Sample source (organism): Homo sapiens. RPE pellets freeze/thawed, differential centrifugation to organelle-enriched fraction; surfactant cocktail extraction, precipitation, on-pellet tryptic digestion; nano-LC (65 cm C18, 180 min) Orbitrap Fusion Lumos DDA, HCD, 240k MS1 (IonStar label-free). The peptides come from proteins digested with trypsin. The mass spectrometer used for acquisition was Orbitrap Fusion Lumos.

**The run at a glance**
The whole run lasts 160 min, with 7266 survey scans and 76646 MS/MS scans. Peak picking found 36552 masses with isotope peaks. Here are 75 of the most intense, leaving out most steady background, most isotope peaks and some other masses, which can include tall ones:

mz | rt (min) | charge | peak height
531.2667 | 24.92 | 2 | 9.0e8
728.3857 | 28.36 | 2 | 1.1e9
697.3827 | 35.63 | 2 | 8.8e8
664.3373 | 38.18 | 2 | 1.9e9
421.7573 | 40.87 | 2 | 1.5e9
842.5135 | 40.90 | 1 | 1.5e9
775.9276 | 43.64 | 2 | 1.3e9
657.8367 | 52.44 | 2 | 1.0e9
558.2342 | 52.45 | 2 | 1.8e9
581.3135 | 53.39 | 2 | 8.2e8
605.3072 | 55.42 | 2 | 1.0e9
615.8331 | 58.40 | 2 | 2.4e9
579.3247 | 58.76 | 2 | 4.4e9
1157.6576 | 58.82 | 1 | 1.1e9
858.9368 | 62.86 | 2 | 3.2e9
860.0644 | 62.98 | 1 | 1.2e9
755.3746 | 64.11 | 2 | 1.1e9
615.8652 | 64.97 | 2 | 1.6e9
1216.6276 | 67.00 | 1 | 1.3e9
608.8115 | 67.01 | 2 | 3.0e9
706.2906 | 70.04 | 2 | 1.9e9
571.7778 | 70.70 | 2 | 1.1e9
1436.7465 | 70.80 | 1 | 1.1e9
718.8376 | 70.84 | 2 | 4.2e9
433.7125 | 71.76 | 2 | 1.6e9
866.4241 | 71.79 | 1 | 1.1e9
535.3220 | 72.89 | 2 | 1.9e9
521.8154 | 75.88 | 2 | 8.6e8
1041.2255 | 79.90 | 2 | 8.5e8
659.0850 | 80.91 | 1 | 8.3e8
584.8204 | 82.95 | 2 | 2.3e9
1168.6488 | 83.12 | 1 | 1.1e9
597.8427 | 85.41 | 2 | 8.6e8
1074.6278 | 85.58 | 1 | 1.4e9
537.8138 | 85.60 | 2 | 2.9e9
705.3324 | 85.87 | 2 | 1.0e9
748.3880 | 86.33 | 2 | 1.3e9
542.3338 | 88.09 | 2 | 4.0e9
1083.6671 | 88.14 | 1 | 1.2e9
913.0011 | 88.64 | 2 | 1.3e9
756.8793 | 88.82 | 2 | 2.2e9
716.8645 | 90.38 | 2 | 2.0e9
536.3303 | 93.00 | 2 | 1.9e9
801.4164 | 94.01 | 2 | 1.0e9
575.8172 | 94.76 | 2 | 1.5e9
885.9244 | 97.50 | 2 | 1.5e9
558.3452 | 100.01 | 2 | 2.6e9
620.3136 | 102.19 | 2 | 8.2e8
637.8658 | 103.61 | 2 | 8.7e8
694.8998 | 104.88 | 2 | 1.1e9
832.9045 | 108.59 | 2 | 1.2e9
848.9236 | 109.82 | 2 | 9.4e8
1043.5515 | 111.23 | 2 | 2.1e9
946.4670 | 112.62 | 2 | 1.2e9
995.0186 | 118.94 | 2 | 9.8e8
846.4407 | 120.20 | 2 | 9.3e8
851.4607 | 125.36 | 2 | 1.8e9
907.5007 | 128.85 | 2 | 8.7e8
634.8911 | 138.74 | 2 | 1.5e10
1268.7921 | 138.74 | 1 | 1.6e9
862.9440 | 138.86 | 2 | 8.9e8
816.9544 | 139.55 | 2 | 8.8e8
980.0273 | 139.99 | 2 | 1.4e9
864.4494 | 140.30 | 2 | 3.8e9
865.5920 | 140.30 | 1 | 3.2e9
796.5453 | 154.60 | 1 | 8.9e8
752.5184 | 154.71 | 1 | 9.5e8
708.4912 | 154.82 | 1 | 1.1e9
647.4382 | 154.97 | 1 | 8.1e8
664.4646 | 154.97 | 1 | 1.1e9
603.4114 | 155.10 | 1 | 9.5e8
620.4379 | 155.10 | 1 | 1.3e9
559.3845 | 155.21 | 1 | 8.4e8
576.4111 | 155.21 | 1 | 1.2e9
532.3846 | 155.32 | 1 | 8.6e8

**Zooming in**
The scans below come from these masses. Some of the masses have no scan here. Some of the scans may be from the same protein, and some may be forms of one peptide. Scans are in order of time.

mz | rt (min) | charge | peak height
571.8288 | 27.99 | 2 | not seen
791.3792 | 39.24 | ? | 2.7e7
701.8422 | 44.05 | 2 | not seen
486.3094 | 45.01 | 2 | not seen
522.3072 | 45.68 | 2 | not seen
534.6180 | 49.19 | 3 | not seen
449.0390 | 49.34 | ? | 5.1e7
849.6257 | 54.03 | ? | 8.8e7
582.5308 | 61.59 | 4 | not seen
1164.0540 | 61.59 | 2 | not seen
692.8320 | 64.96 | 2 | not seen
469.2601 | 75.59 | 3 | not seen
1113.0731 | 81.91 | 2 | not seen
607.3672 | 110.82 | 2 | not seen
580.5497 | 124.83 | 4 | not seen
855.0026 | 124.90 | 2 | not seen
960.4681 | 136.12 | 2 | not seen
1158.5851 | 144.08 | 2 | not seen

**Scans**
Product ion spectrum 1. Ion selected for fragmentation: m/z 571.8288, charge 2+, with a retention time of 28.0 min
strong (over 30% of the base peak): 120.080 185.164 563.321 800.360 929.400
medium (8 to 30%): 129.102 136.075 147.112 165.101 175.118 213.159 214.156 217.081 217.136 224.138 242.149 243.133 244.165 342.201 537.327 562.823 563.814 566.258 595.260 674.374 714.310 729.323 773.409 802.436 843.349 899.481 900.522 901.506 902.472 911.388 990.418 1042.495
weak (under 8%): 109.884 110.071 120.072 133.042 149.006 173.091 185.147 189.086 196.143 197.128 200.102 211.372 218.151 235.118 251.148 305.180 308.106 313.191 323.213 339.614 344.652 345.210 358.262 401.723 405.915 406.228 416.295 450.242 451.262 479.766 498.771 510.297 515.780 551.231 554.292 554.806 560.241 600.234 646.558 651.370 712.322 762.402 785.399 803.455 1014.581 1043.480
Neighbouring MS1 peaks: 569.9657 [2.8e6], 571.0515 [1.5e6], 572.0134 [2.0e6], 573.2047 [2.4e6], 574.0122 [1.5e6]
Annotation: y1 = 147.112; y3 = 416.295; y5 = 674.374; y6 = 802.436; y6 2+ = 401.723; y7 = 901.506; y7 2+ = 451.262; y8 = 1014.581; b2 = 242.149; b8 2+ = 498.771; y1-H2O = 129.102; y6-NH3 = 785.399; b2-H2O = 224.138; b3-H2O = 323.213; a2 = 214.156; parent-H2O 2+ = 562.823; parent-NH3 2+ = 563.321
Possible identities:
  QLVQEELRK | high
Another precursor seems to contribute: VIEAYC(+57.02)TSAK, charge 2, m/z 571.28; its peaks: b2 = 213.159; y3 = 305.180; b3 = 342.201; y4 = 406.228; y5 = 566.258; y6 = 729.323; y7 = 800.360; y8 = 929.400

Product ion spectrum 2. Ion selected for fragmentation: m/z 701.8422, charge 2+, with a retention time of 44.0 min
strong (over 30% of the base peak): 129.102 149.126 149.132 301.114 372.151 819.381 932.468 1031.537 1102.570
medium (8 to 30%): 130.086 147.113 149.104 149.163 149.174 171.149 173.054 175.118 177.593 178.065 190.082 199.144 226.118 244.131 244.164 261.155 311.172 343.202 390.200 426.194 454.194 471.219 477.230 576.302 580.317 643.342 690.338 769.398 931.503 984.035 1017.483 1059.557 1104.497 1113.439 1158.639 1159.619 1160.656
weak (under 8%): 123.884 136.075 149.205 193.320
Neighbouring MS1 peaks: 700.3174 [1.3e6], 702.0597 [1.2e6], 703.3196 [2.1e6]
Annotation: y1 = 147.113; y3 = 261.155; y4 = 390.200; y5 = 477.230; y6 = 576.302; y7 = 690.338; y8 = 819.381; y9 = 932.468; y10 = 1031.537; y11 = 1102.570; b2 = 173.054; b3 = 301.114; b4 = 372.151; b5 = 471.219; y1-H2O = 129.102; y1-NH3 = 130.086; y3-NH3 = 244.131; b5-NH3 = 454.194
Possible identities:
  DGQAVLENVSEGGK | high

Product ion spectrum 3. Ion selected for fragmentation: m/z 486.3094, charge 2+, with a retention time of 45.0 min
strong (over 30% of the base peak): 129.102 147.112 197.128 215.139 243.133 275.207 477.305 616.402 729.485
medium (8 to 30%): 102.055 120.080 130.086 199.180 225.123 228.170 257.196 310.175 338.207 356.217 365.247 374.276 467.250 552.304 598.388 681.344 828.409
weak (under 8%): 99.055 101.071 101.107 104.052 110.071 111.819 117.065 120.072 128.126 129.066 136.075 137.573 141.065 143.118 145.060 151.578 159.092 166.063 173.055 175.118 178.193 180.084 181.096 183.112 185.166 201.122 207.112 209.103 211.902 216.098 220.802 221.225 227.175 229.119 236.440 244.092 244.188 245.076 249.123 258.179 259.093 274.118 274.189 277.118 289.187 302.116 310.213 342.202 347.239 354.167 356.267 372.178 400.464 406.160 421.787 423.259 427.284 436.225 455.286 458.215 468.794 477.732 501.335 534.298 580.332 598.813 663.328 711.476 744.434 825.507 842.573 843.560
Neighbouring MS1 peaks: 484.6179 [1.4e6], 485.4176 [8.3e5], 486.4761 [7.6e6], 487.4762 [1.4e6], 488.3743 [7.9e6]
Annotation: y1 = 147.112; y2 = 275.207; y3 = 374.276; y5 = 616.402; y6 = 729.485; y6 2+ = 365.247; y7 = 842.573; y7 2+ = 421.787; b2 = 243.133; b3 = 356.217; b7 = 825.507; y1-H2O = 129.102; y1-NH3 = 130.086; y2-H2O = 257.196; y2-NH3 = 258.179; y3-H2O = 356.267; y5-H2O = 598.388; y6-H2O = 711.476; b2-H2O = 225.123; b3-H2O = 338.207; b4-H2O = 467.250; b5-H2O = 580.332; a1 = 102.055; a2 = 215.139; parent-H2O 2+ = 477.305; internal LL-CO = 199.180; internal LL = 227.175; internal VK = 228.170; internal EIV = 342.202; internal LEIV = 455.286; K immonium = 101.107
Possible identities:
  ELLEIVKK | high

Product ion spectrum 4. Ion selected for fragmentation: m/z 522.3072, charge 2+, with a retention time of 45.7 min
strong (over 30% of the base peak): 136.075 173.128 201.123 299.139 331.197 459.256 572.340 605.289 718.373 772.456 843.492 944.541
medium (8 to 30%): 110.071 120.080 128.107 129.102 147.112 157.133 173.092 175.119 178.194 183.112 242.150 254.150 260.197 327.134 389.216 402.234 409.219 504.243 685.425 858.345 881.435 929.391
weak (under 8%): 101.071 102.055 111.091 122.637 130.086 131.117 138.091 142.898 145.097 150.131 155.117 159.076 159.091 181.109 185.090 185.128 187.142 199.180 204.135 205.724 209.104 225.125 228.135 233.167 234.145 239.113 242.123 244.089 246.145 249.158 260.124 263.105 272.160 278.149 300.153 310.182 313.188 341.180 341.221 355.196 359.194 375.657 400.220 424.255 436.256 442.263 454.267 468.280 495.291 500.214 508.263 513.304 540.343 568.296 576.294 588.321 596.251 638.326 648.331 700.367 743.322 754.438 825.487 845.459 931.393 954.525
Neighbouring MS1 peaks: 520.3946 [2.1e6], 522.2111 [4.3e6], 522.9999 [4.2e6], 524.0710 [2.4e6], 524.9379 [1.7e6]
Annotation: y1 = 147.112; y2 = 234.145; y3 = 331.197; y4 = 402.234; y5 = 459.256; y6 = 572.340; y7 = 685.425; y8 = 772.456; y9 = 843.492; y10 = 944.541; b2 = 201.123; b3 = 272.160; b4 = 359.194; y1-H2O = 129.102; y1-NH3 = 130.086; y3-H2O = 313.188; y8-H2O = 754.438; y9-H2O = 825.487; b2-H2O = 183.112; b3-H2O = 254.150; b4-H2O = 341.180; b5-H2O = 454.267; a2 = 173.128; parent-H2O 2+ = 513.304; internal TA-CO = 145.097; internal AS = 159.076; internal TA = 173.092; internal PS = 185.090; internal LGA = 242.150; internal TAS = 260.124
Possible identities:
  VTASLLGAPSK | high
Another precursor seems to contribute: YYLTDVDR, charge 2, m/z 522.75; its peaks: y1 = 175.119; b2 = 327.134; y3 = 389.216; y4 = 504.243; y5 = 605.289; y6 = 718.373; y7 = 881.435

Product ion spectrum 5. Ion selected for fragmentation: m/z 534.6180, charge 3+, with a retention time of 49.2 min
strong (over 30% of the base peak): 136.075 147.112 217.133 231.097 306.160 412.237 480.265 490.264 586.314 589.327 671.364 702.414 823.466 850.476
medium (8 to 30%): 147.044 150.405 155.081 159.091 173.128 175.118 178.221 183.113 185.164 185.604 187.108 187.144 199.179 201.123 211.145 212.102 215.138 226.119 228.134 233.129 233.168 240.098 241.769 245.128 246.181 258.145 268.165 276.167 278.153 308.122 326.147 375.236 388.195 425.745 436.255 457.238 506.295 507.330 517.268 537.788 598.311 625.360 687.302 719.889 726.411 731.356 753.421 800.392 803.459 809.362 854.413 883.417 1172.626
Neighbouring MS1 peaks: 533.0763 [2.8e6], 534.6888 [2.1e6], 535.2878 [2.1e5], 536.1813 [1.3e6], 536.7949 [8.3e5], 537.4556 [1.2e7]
Annotation: y1 = 147.112; y2 = 246.181; y5 = 625.360; y6 = 753.421; y7 = 850.476; y7 2+ = 425.745; y9 2+ = 537.788; y10 2+ = 586.314; y12 2+ = 671.364; y13 2+ = 719.889; y13 3+ = 480.265; a2 = 233.129; internal PGL = 268.165; Y immonium = 136.075
Possible identities:
  YPGLPSHPQHELVK | high

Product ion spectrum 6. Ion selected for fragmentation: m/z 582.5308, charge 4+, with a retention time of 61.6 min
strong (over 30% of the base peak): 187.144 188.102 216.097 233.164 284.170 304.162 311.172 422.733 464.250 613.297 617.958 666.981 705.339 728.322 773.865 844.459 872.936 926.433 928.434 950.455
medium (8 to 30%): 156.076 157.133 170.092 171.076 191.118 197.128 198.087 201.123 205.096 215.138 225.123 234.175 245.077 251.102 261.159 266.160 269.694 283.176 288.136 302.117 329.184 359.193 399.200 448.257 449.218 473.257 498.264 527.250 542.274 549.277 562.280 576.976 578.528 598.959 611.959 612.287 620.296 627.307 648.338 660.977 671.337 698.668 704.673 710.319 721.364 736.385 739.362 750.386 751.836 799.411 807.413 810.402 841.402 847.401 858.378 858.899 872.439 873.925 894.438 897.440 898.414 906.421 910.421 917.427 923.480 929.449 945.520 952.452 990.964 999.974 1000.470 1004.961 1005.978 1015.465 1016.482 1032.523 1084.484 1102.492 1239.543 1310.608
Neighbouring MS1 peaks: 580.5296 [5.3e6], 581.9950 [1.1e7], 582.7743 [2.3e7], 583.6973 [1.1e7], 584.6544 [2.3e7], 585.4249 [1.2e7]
Annotation: y2 = 284.170; y3 = 399.200; y4 = 498.264; y5 = 613.297; y6 = 728.322; y7 = 841.402; y8 = 928.434; y9 = 1015.465; y10 = 1102.492; y11 = 1239.543; y11 2+ = 620.296; y12 = 1310.608; y13 2+ = 705.339; y14 2+ = 773.865; y15 2+ = 847.401; y16 3+ = 598.959; y17 2+ = 926.433; y17 3+ = 617.958; y18 2+ = 999.974; y18 3+ = 666.981; y19 3+ = 704.673; b2 = 216.097; b3 = 329.184; y2-H2O = 266.160; y6-H2O = 710.319; y8-H2O = 910.421; y10-H2O = 1084.484; y17-H2O 2+ = 917.427; y18-H2O 2+ = 990.964; b2-H2O = 198.087; b3-H2O = 311.172; b9-NH3 = 1000.470; b17-H2O 2+ = 906.421; a2 = 188.102; internal TL-CO = 187.144; internal TL-H2O = 197.128; internal SL = 201.123; internal FG = 205.096; internal TL = 215.138; internal LF-CO = 233.164; internal LF = 261.159
Possible identities:
  NTLFGTFHVAHSSSLDDVDHK | high

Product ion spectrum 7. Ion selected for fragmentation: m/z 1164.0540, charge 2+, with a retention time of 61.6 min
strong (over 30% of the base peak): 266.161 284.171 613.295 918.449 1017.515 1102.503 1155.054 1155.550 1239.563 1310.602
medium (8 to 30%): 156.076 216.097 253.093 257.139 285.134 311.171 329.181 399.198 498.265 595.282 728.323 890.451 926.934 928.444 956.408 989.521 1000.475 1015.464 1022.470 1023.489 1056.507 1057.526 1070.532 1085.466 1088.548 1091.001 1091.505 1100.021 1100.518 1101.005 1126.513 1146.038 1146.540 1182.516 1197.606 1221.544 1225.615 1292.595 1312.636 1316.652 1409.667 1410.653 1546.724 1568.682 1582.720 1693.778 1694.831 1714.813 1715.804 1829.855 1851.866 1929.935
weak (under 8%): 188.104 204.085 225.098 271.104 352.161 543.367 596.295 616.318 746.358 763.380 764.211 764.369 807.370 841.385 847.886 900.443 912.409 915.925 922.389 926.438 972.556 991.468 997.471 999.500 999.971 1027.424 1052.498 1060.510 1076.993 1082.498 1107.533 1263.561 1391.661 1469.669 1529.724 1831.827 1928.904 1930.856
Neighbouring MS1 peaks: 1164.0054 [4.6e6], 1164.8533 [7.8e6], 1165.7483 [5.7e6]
The same neutral mass as scan 6, at another charge and at about the same time. Recurring here: that scan's y6, y8, y9, y10, y11, y12, y17 2+ and y18 2+.
Annotation: y2 = 284.171; y3 = 399.198; y4 = 498.265; y5 = 613.295; y6 = 728.323; y8 = 928.444; y9 = 1015.464; y10 = 1102.503; y11 = 1239.563; y12 = 1310.602; y13 = 1409.667; y14 = 1546.724; y15 = 1693.778; y17 = 1851.866; y17 2+ = 926.438; y18 2+ = 999.971; y19 2+ = 1056.507; b2 = 216.097; b3 = 329.181; b8 = 918.449; b9 = 1017.515; b10 = 1088.548; b11 = 1225.615; b12 = 1312.636; b16 = 1714.813; b17 = 1829.855; b18 = 1928.904; b19 2+ = 1022.470; b20 2+ = 1091.001; y2-H2O = 266.161; y5-H2O = 595.282; y9-H2O = 997.471; y10-NH3 = 1085.466; y11-H2O = 1221.544; y12-H2O = 1292.595; y13-H2O = 1391.661; y14-NH3 = 1529.724; y18-NH3 2+ = 991.468; b3-H2O = 311.171; b6-H2O = 616.318; b7-H2O = 763.380; b7-NH3 = 764.369; b8-H2O = 900.443; b9-H2O = 999.500; b9-NH3 = 1000.475; b10-H2O = 1070.532; b14-NH3 = 1469.669; b20-NH3 2+ = 1082.498; a2 = 188.104; a8 = 890.451; a9 = 989.521; parent-H2O 2+ = 1155.054; parent-NH3 2+ = 1155.550; internal HS = 225.098; internal DH = 253.093; internal FH-CO = 257.139; internal FH = 285.134; internal VDH = 352.161; y17 2+ isotope = 926.934; b20 2+ isotope = 1091.505; b16 isotope = 1715.804
Possible identities:
  NTLFGTFHVAHSSSLDDVDHK | high

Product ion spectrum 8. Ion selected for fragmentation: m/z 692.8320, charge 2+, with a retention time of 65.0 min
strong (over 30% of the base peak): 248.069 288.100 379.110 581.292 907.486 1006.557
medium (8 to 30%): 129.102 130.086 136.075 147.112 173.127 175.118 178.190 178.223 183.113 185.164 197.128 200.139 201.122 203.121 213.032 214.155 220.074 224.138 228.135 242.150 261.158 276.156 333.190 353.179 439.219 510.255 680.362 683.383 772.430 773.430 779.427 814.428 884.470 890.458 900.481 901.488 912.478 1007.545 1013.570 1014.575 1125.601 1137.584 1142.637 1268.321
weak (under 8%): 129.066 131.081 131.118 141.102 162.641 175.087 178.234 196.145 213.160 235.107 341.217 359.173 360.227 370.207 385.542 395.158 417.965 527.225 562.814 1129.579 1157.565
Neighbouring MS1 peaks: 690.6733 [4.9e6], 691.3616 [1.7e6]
Annotation: y1 = 147.112; y2 = 276.156; y3 = 439.219; y4 = 510.255; y5 = 581.292; y6 = 680.362; y7 = 779.427; y8 = 907.486; y9 = 1006.557; y10 = 1137.584; b2 = 248.069; b3 = 379.110; y1-H2O = 129.102; y1-NH3 = 130.086; y8-NH3 = 890.458; a2 = 220.074; internal VQ-CO = 200.139; internal VQ = 228.135; internal AY = 235.107; internal VAA = 242.150; internal VVAA = 341.217; internal MVQ = 359.173; Y immonium = 136.075
Possible identities:
  SC(+57.02)MVQVVAAYEK | high

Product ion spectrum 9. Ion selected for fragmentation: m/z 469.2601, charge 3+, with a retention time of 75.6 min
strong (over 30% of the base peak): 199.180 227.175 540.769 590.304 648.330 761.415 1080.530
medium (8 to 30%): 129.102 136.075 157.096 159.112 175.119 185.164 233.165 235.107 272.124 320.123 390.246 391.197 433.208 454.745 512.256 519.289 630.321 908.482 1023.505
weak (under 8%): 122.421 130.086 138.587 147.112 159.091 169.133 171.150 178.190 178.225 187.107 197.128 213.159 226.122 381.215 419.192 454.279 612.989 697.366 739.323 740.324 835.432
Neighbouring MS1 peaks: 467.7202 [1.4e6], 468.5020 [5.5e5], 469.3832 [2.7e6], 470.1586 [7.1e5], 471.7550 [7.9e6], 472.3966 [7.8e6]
Annotation: y1 = 175.119; y3 = 390.246; y4 = 519.289; y5 = 648.330; y6 = 761.415; y6 2+ = 381.215; y7 = 908.482; y7 2+ = 454.745; y8 = 1023.505; y8 2+ = 512.256; y9 = 1080.530; y9 2+ = 540.769; y10 2+ = 590.304; b2 = 227.175; y5-H2O = 630.321; a2 = 199.180; internal VG-CO = 129.102; internal VG = 157.096; internal LV-CO = 185.164; internal LV = 213.159; internal VGD = 272.124; internal GDF = 320.123; internal VGDF = 419.192; internal GDFI = 433.208
Possible identities:
  LLVGDFIEESKR | high

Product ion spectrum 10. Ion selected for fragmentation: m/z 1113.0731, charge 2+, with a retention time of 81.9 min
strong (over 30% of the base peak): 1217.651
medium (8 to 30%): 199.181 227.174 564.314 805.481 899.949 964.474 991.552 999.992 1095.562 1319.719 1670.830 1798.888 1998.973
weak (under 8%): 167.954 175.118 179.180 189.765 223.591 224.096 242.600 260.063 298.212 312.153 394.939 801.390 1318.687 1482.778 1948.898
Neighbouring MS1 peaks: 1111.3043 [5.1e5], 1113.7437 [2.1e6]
Annotation: y1 = 175.118; y4 = 564.314; y6 = 805.481; y8 = 991.552; y10 = 1217.651; y11 = 1318.687; y15 = 1670.830; y17 = 1798.888; y17 2+ = 899.949; y18 2+ = 964.474; y19 = 1998.973; y19 2+ = 999.992; b2 = 227.174; b3 = 298.212; a2 = 199.181
Possible identities:
  IIAEGAN(-17.03)GPTTPEADKIFLER | medium

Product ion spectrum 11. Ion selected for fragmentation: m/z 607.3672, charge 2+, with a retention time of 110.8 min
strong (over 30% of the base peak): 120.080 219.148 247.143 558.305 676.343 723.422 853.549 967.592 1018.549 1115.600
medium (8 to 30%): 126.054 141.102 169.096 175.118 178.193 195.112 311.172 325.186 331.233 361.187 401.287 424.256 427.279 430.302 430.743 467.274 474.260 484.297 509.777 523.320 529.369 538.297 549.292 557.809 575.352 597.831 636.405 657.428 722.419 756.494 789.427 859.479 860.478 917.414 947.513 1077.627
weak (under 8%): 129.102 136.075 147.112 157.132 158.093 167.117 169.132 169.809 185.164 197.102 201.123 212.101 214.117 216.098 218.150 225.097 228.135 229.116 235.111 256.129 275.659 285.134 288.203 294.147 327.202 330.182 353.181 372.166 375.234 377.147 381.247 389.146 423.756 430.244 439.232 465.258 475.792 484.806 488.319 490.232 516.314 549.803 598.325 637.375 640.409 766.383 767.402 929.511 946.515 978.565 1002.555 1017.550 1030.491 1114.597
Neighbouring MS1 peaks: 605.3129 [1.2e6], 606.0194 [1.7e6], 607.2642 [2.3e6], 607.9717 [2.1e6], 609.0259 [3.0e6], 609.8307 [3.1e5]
Annotation: y1 = 147.112; y2 = 218.150; y3 = 331.233; y4 = 430.302; y5 = 529.369; y6 = 657.428; y7 = 756.494; y8 = 853.549; y8 2+ = 427.279; y9 = 967.592; y9 2+ = 484.297; b2 = 247.143; b3 = 361.187; y1-H2O = 129.102; y2-NH3 = 201.123; b7-NH3 = 767.402; a2 = 219.148; internal VNP = 311.172; internal PVQ = 325.186; internal VQV = 327.202; internal PVQV = 424.256; internal NPVQ = 439.232; internal PVQVV = 523.320; internal PVQVVL = 636.405; F immonium = 120.080
Possible identities:
  FVNPVQVVLAK | high

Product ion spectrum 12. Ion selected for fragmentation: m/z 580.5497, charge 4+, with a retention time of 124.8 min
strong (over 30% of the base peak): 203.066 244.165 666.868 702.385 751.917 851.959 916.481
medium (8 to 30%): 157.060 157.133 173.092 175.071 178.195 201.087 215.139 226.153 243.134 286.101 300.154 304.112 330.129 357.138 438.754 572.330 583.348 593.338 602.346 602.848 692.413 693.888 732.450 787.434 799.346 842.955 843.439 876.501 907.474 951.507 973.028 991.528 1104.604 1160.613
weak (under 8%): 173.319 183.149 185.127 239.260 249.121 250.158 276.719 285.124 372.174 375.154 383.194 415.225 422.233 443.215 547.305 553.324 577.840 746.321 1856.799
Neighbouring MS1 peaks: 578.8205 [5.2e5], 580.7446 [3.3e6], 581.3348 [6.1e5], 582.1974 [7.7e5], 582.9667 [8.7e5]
Annotation: y2 = 244.165; y5 = 583.348; y7 = 876.501; y7 2+ = 438.754; y8 = 991.528; y9 = 1104.604; y10 2+ = 602.346; y11 2+ = 666.868; y12 2+ = 702.385; y13 2+ = 751.917; y14 2+ = 787.434; y15 2+ = 851.959; y16 2+ = 916.481; y17 2+ = 973.028; b2 = 203.066; b3 = 304.112; b4 = 375.154; b7 = 746.321; y2-H2O = 226.153; y10-H2O 2+ = 593.338; y15-H2O 2+ = 842.955; y15-NH3 2+ = 843.439; y16-H2O 2+ = 907.474; b3-H2O = 286.101; b4-H2O = 357.138; b8-H2O = 799.346; a2 = 175.071; internal AL-CO = 157.133; internal TA = 173.092; internal AL = 185.127; internal EA = 201.087; internal LE-CO = 215.139; internal LE = 243.134; internal EAV = 300.154; internal EEA = 330.129; internal LEE = 372.174; internal ALEE = 443.215; y10 2+ isotope = 602.848
Possible identities:
  SDTALEEAVAEVLDHRPIEPK | high

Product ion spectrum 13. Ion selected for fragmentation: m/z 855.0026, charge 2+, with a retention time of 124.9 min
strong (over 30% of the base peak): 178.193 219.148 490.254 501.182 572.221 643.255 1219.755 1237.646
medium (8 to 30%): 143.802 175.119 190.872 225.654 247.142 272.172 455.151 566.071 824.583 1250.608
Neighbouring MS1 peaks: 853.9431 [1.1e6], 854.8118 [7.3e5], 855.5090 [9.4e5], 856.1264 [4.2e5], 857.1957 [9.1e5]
Annotation: y1 = 175.119; y2 = 272.172; y11 = 1219.755; b3 = 490.254
Possible identities:
  FWRPQLLLLVGNPR | low

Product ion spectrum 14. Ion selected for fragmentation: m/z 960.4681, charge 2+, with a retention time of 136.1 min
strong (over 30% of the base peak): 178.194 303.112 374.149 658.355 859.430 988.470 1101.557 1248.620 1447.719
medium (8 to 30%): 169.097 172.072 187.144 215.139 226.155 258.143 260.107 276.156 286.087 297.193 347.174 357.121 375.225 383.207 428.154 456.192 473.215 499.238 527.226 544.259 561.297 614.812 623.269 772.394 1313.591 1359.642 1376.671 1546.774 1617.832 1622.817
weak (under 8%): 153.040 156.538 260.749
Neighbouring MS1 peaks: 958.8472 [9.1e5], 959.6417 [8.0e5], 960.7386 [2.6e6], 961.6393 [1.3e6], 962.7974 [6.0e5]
Annotation: y2 = 276.156; y3 = 375.225; y4 = 561.297; y5 = 658.355; y6 = 772.394; y7 = 859.430; y8 = 988.470; y9 = 1101.557; y10 = 1248.620; y11 = 1376.671; y12 = 1447.719; y13 = 1546.774; y14 = 1617.832; b2 = 172.072; b3 = 303.112; b4 = 374.149; b5 = 473.215; b6 = 544.259; b13 = 1359.642; y2-H2O = 258.143; b3-NH3 = 286.087; b4-NH3 = 357.121; b5-NH3 = 456.192; b6-NH3 = 527.226; internal GMA = 260.107; internal PWV = 383.207
Possible identities:
  NGMAVAQFLESNPWVEK | high

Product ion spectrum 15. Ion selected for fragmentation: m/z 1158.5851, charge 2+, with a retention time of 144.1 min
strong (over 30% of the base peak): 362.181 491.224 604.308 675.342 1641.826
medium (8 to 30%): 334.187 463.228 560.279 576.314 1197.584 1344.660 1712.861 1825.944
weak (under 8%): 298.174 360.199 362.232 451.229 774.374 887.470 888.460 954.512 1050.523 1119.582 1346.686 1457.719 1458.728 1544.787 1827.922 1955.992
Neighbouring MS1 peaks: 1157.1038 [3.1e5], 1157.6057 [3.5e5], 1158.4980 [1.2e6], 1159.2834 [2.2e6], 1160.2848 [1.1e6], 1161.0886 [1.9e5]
Annotation: y3 = 360.199; y5 = 560.279; y7 = 774.374; y9 = 1050.523; y10 = 1197.584; y11 = 1344.660; y13 = 1544.787; y14 = 1641.826; y15 = 1712.861; y16 = 1825.944; b3 = 362.181; b4 = 491.224; b5 = 604.308; b6 = 675.342; b10 = 1119.582; b16 = 1827.922; b9-H2O = 954.512; a3 = 334.187; a4 = 463.228; a5 = 576.314; internal PSI = 298.174; internal HELA = 451.229
Possible identities:
  (-17.03)-QLHELAPSIFFYLVDAEQGR | high

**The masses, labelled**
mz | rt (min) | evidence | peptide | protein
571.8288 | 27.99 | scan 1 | QLVQEELRK | CDC42BPB
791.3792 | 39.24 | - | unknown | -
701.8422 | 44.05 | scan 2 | DGQAVLENVSEGGK | RENBP
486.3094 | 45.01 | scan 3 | ELLEIVKK | MAT2A
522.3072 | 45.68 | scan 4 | VTASLLGAPSK | CDC42BPB
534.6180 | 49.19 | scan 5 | YPGLPSHPQHELVK | CTH
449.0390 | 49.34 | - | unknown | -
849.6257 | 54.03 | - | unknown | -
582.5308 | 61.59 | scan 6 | NTLFGTFHVAHSSSLDDVDHK | STIM1
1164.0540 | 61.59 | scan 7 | NTLFGTFHVAHSSSLDDVDHK | STIM1
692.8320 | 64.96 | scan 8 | SC(+57.02)MVQVVAAYEK | COG1
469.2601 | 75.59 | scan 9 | LLVGDFIEESKR | VPS13D
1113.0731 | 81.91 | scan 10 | IIAEGAN(-17.03)GPTTPEADKIFLER (uncertain) | GLUD1 (or a close relative), if the peptide is right
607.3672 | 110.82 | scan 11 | FVNPVQVVLAK | VPS13D
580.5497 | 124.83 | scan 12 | SDTALEEAVAEVLDHRPIEPK | PRUNE1
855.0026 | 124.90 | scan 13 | FWRPQLLLLVGNPR (uncertain) | SLC12A9, if the peptide is right
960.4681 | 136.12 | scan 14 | NGMAVAQFLESNPWVEK | CTH
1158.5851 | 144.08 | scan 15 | (-17.03)-QLHELAPSIFFYLVDAEQGR | EMC1

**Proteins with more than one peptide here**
- Scans 1 and 4: 2 peptides of Serine/threonine-protein kinase MRCK beta (CDC42BPB, Q9Y5S2). These scans cover residues 891-899 and 1178-1188 of its 1711 residues.
- Scans 5 and 14: 2 peptides of Cystathionine gamma-lyase (CTH, P32929). These scans cover residues 272-288 and 291-304 of its 405 residues.
- Scans 9 and 11: 2 peptides of Intermembrane lipid transfer protein VPS13D (VPS13D, Q5THJ4). These scans cover residues 695-706 and 1529-1539 of its 4388 residues.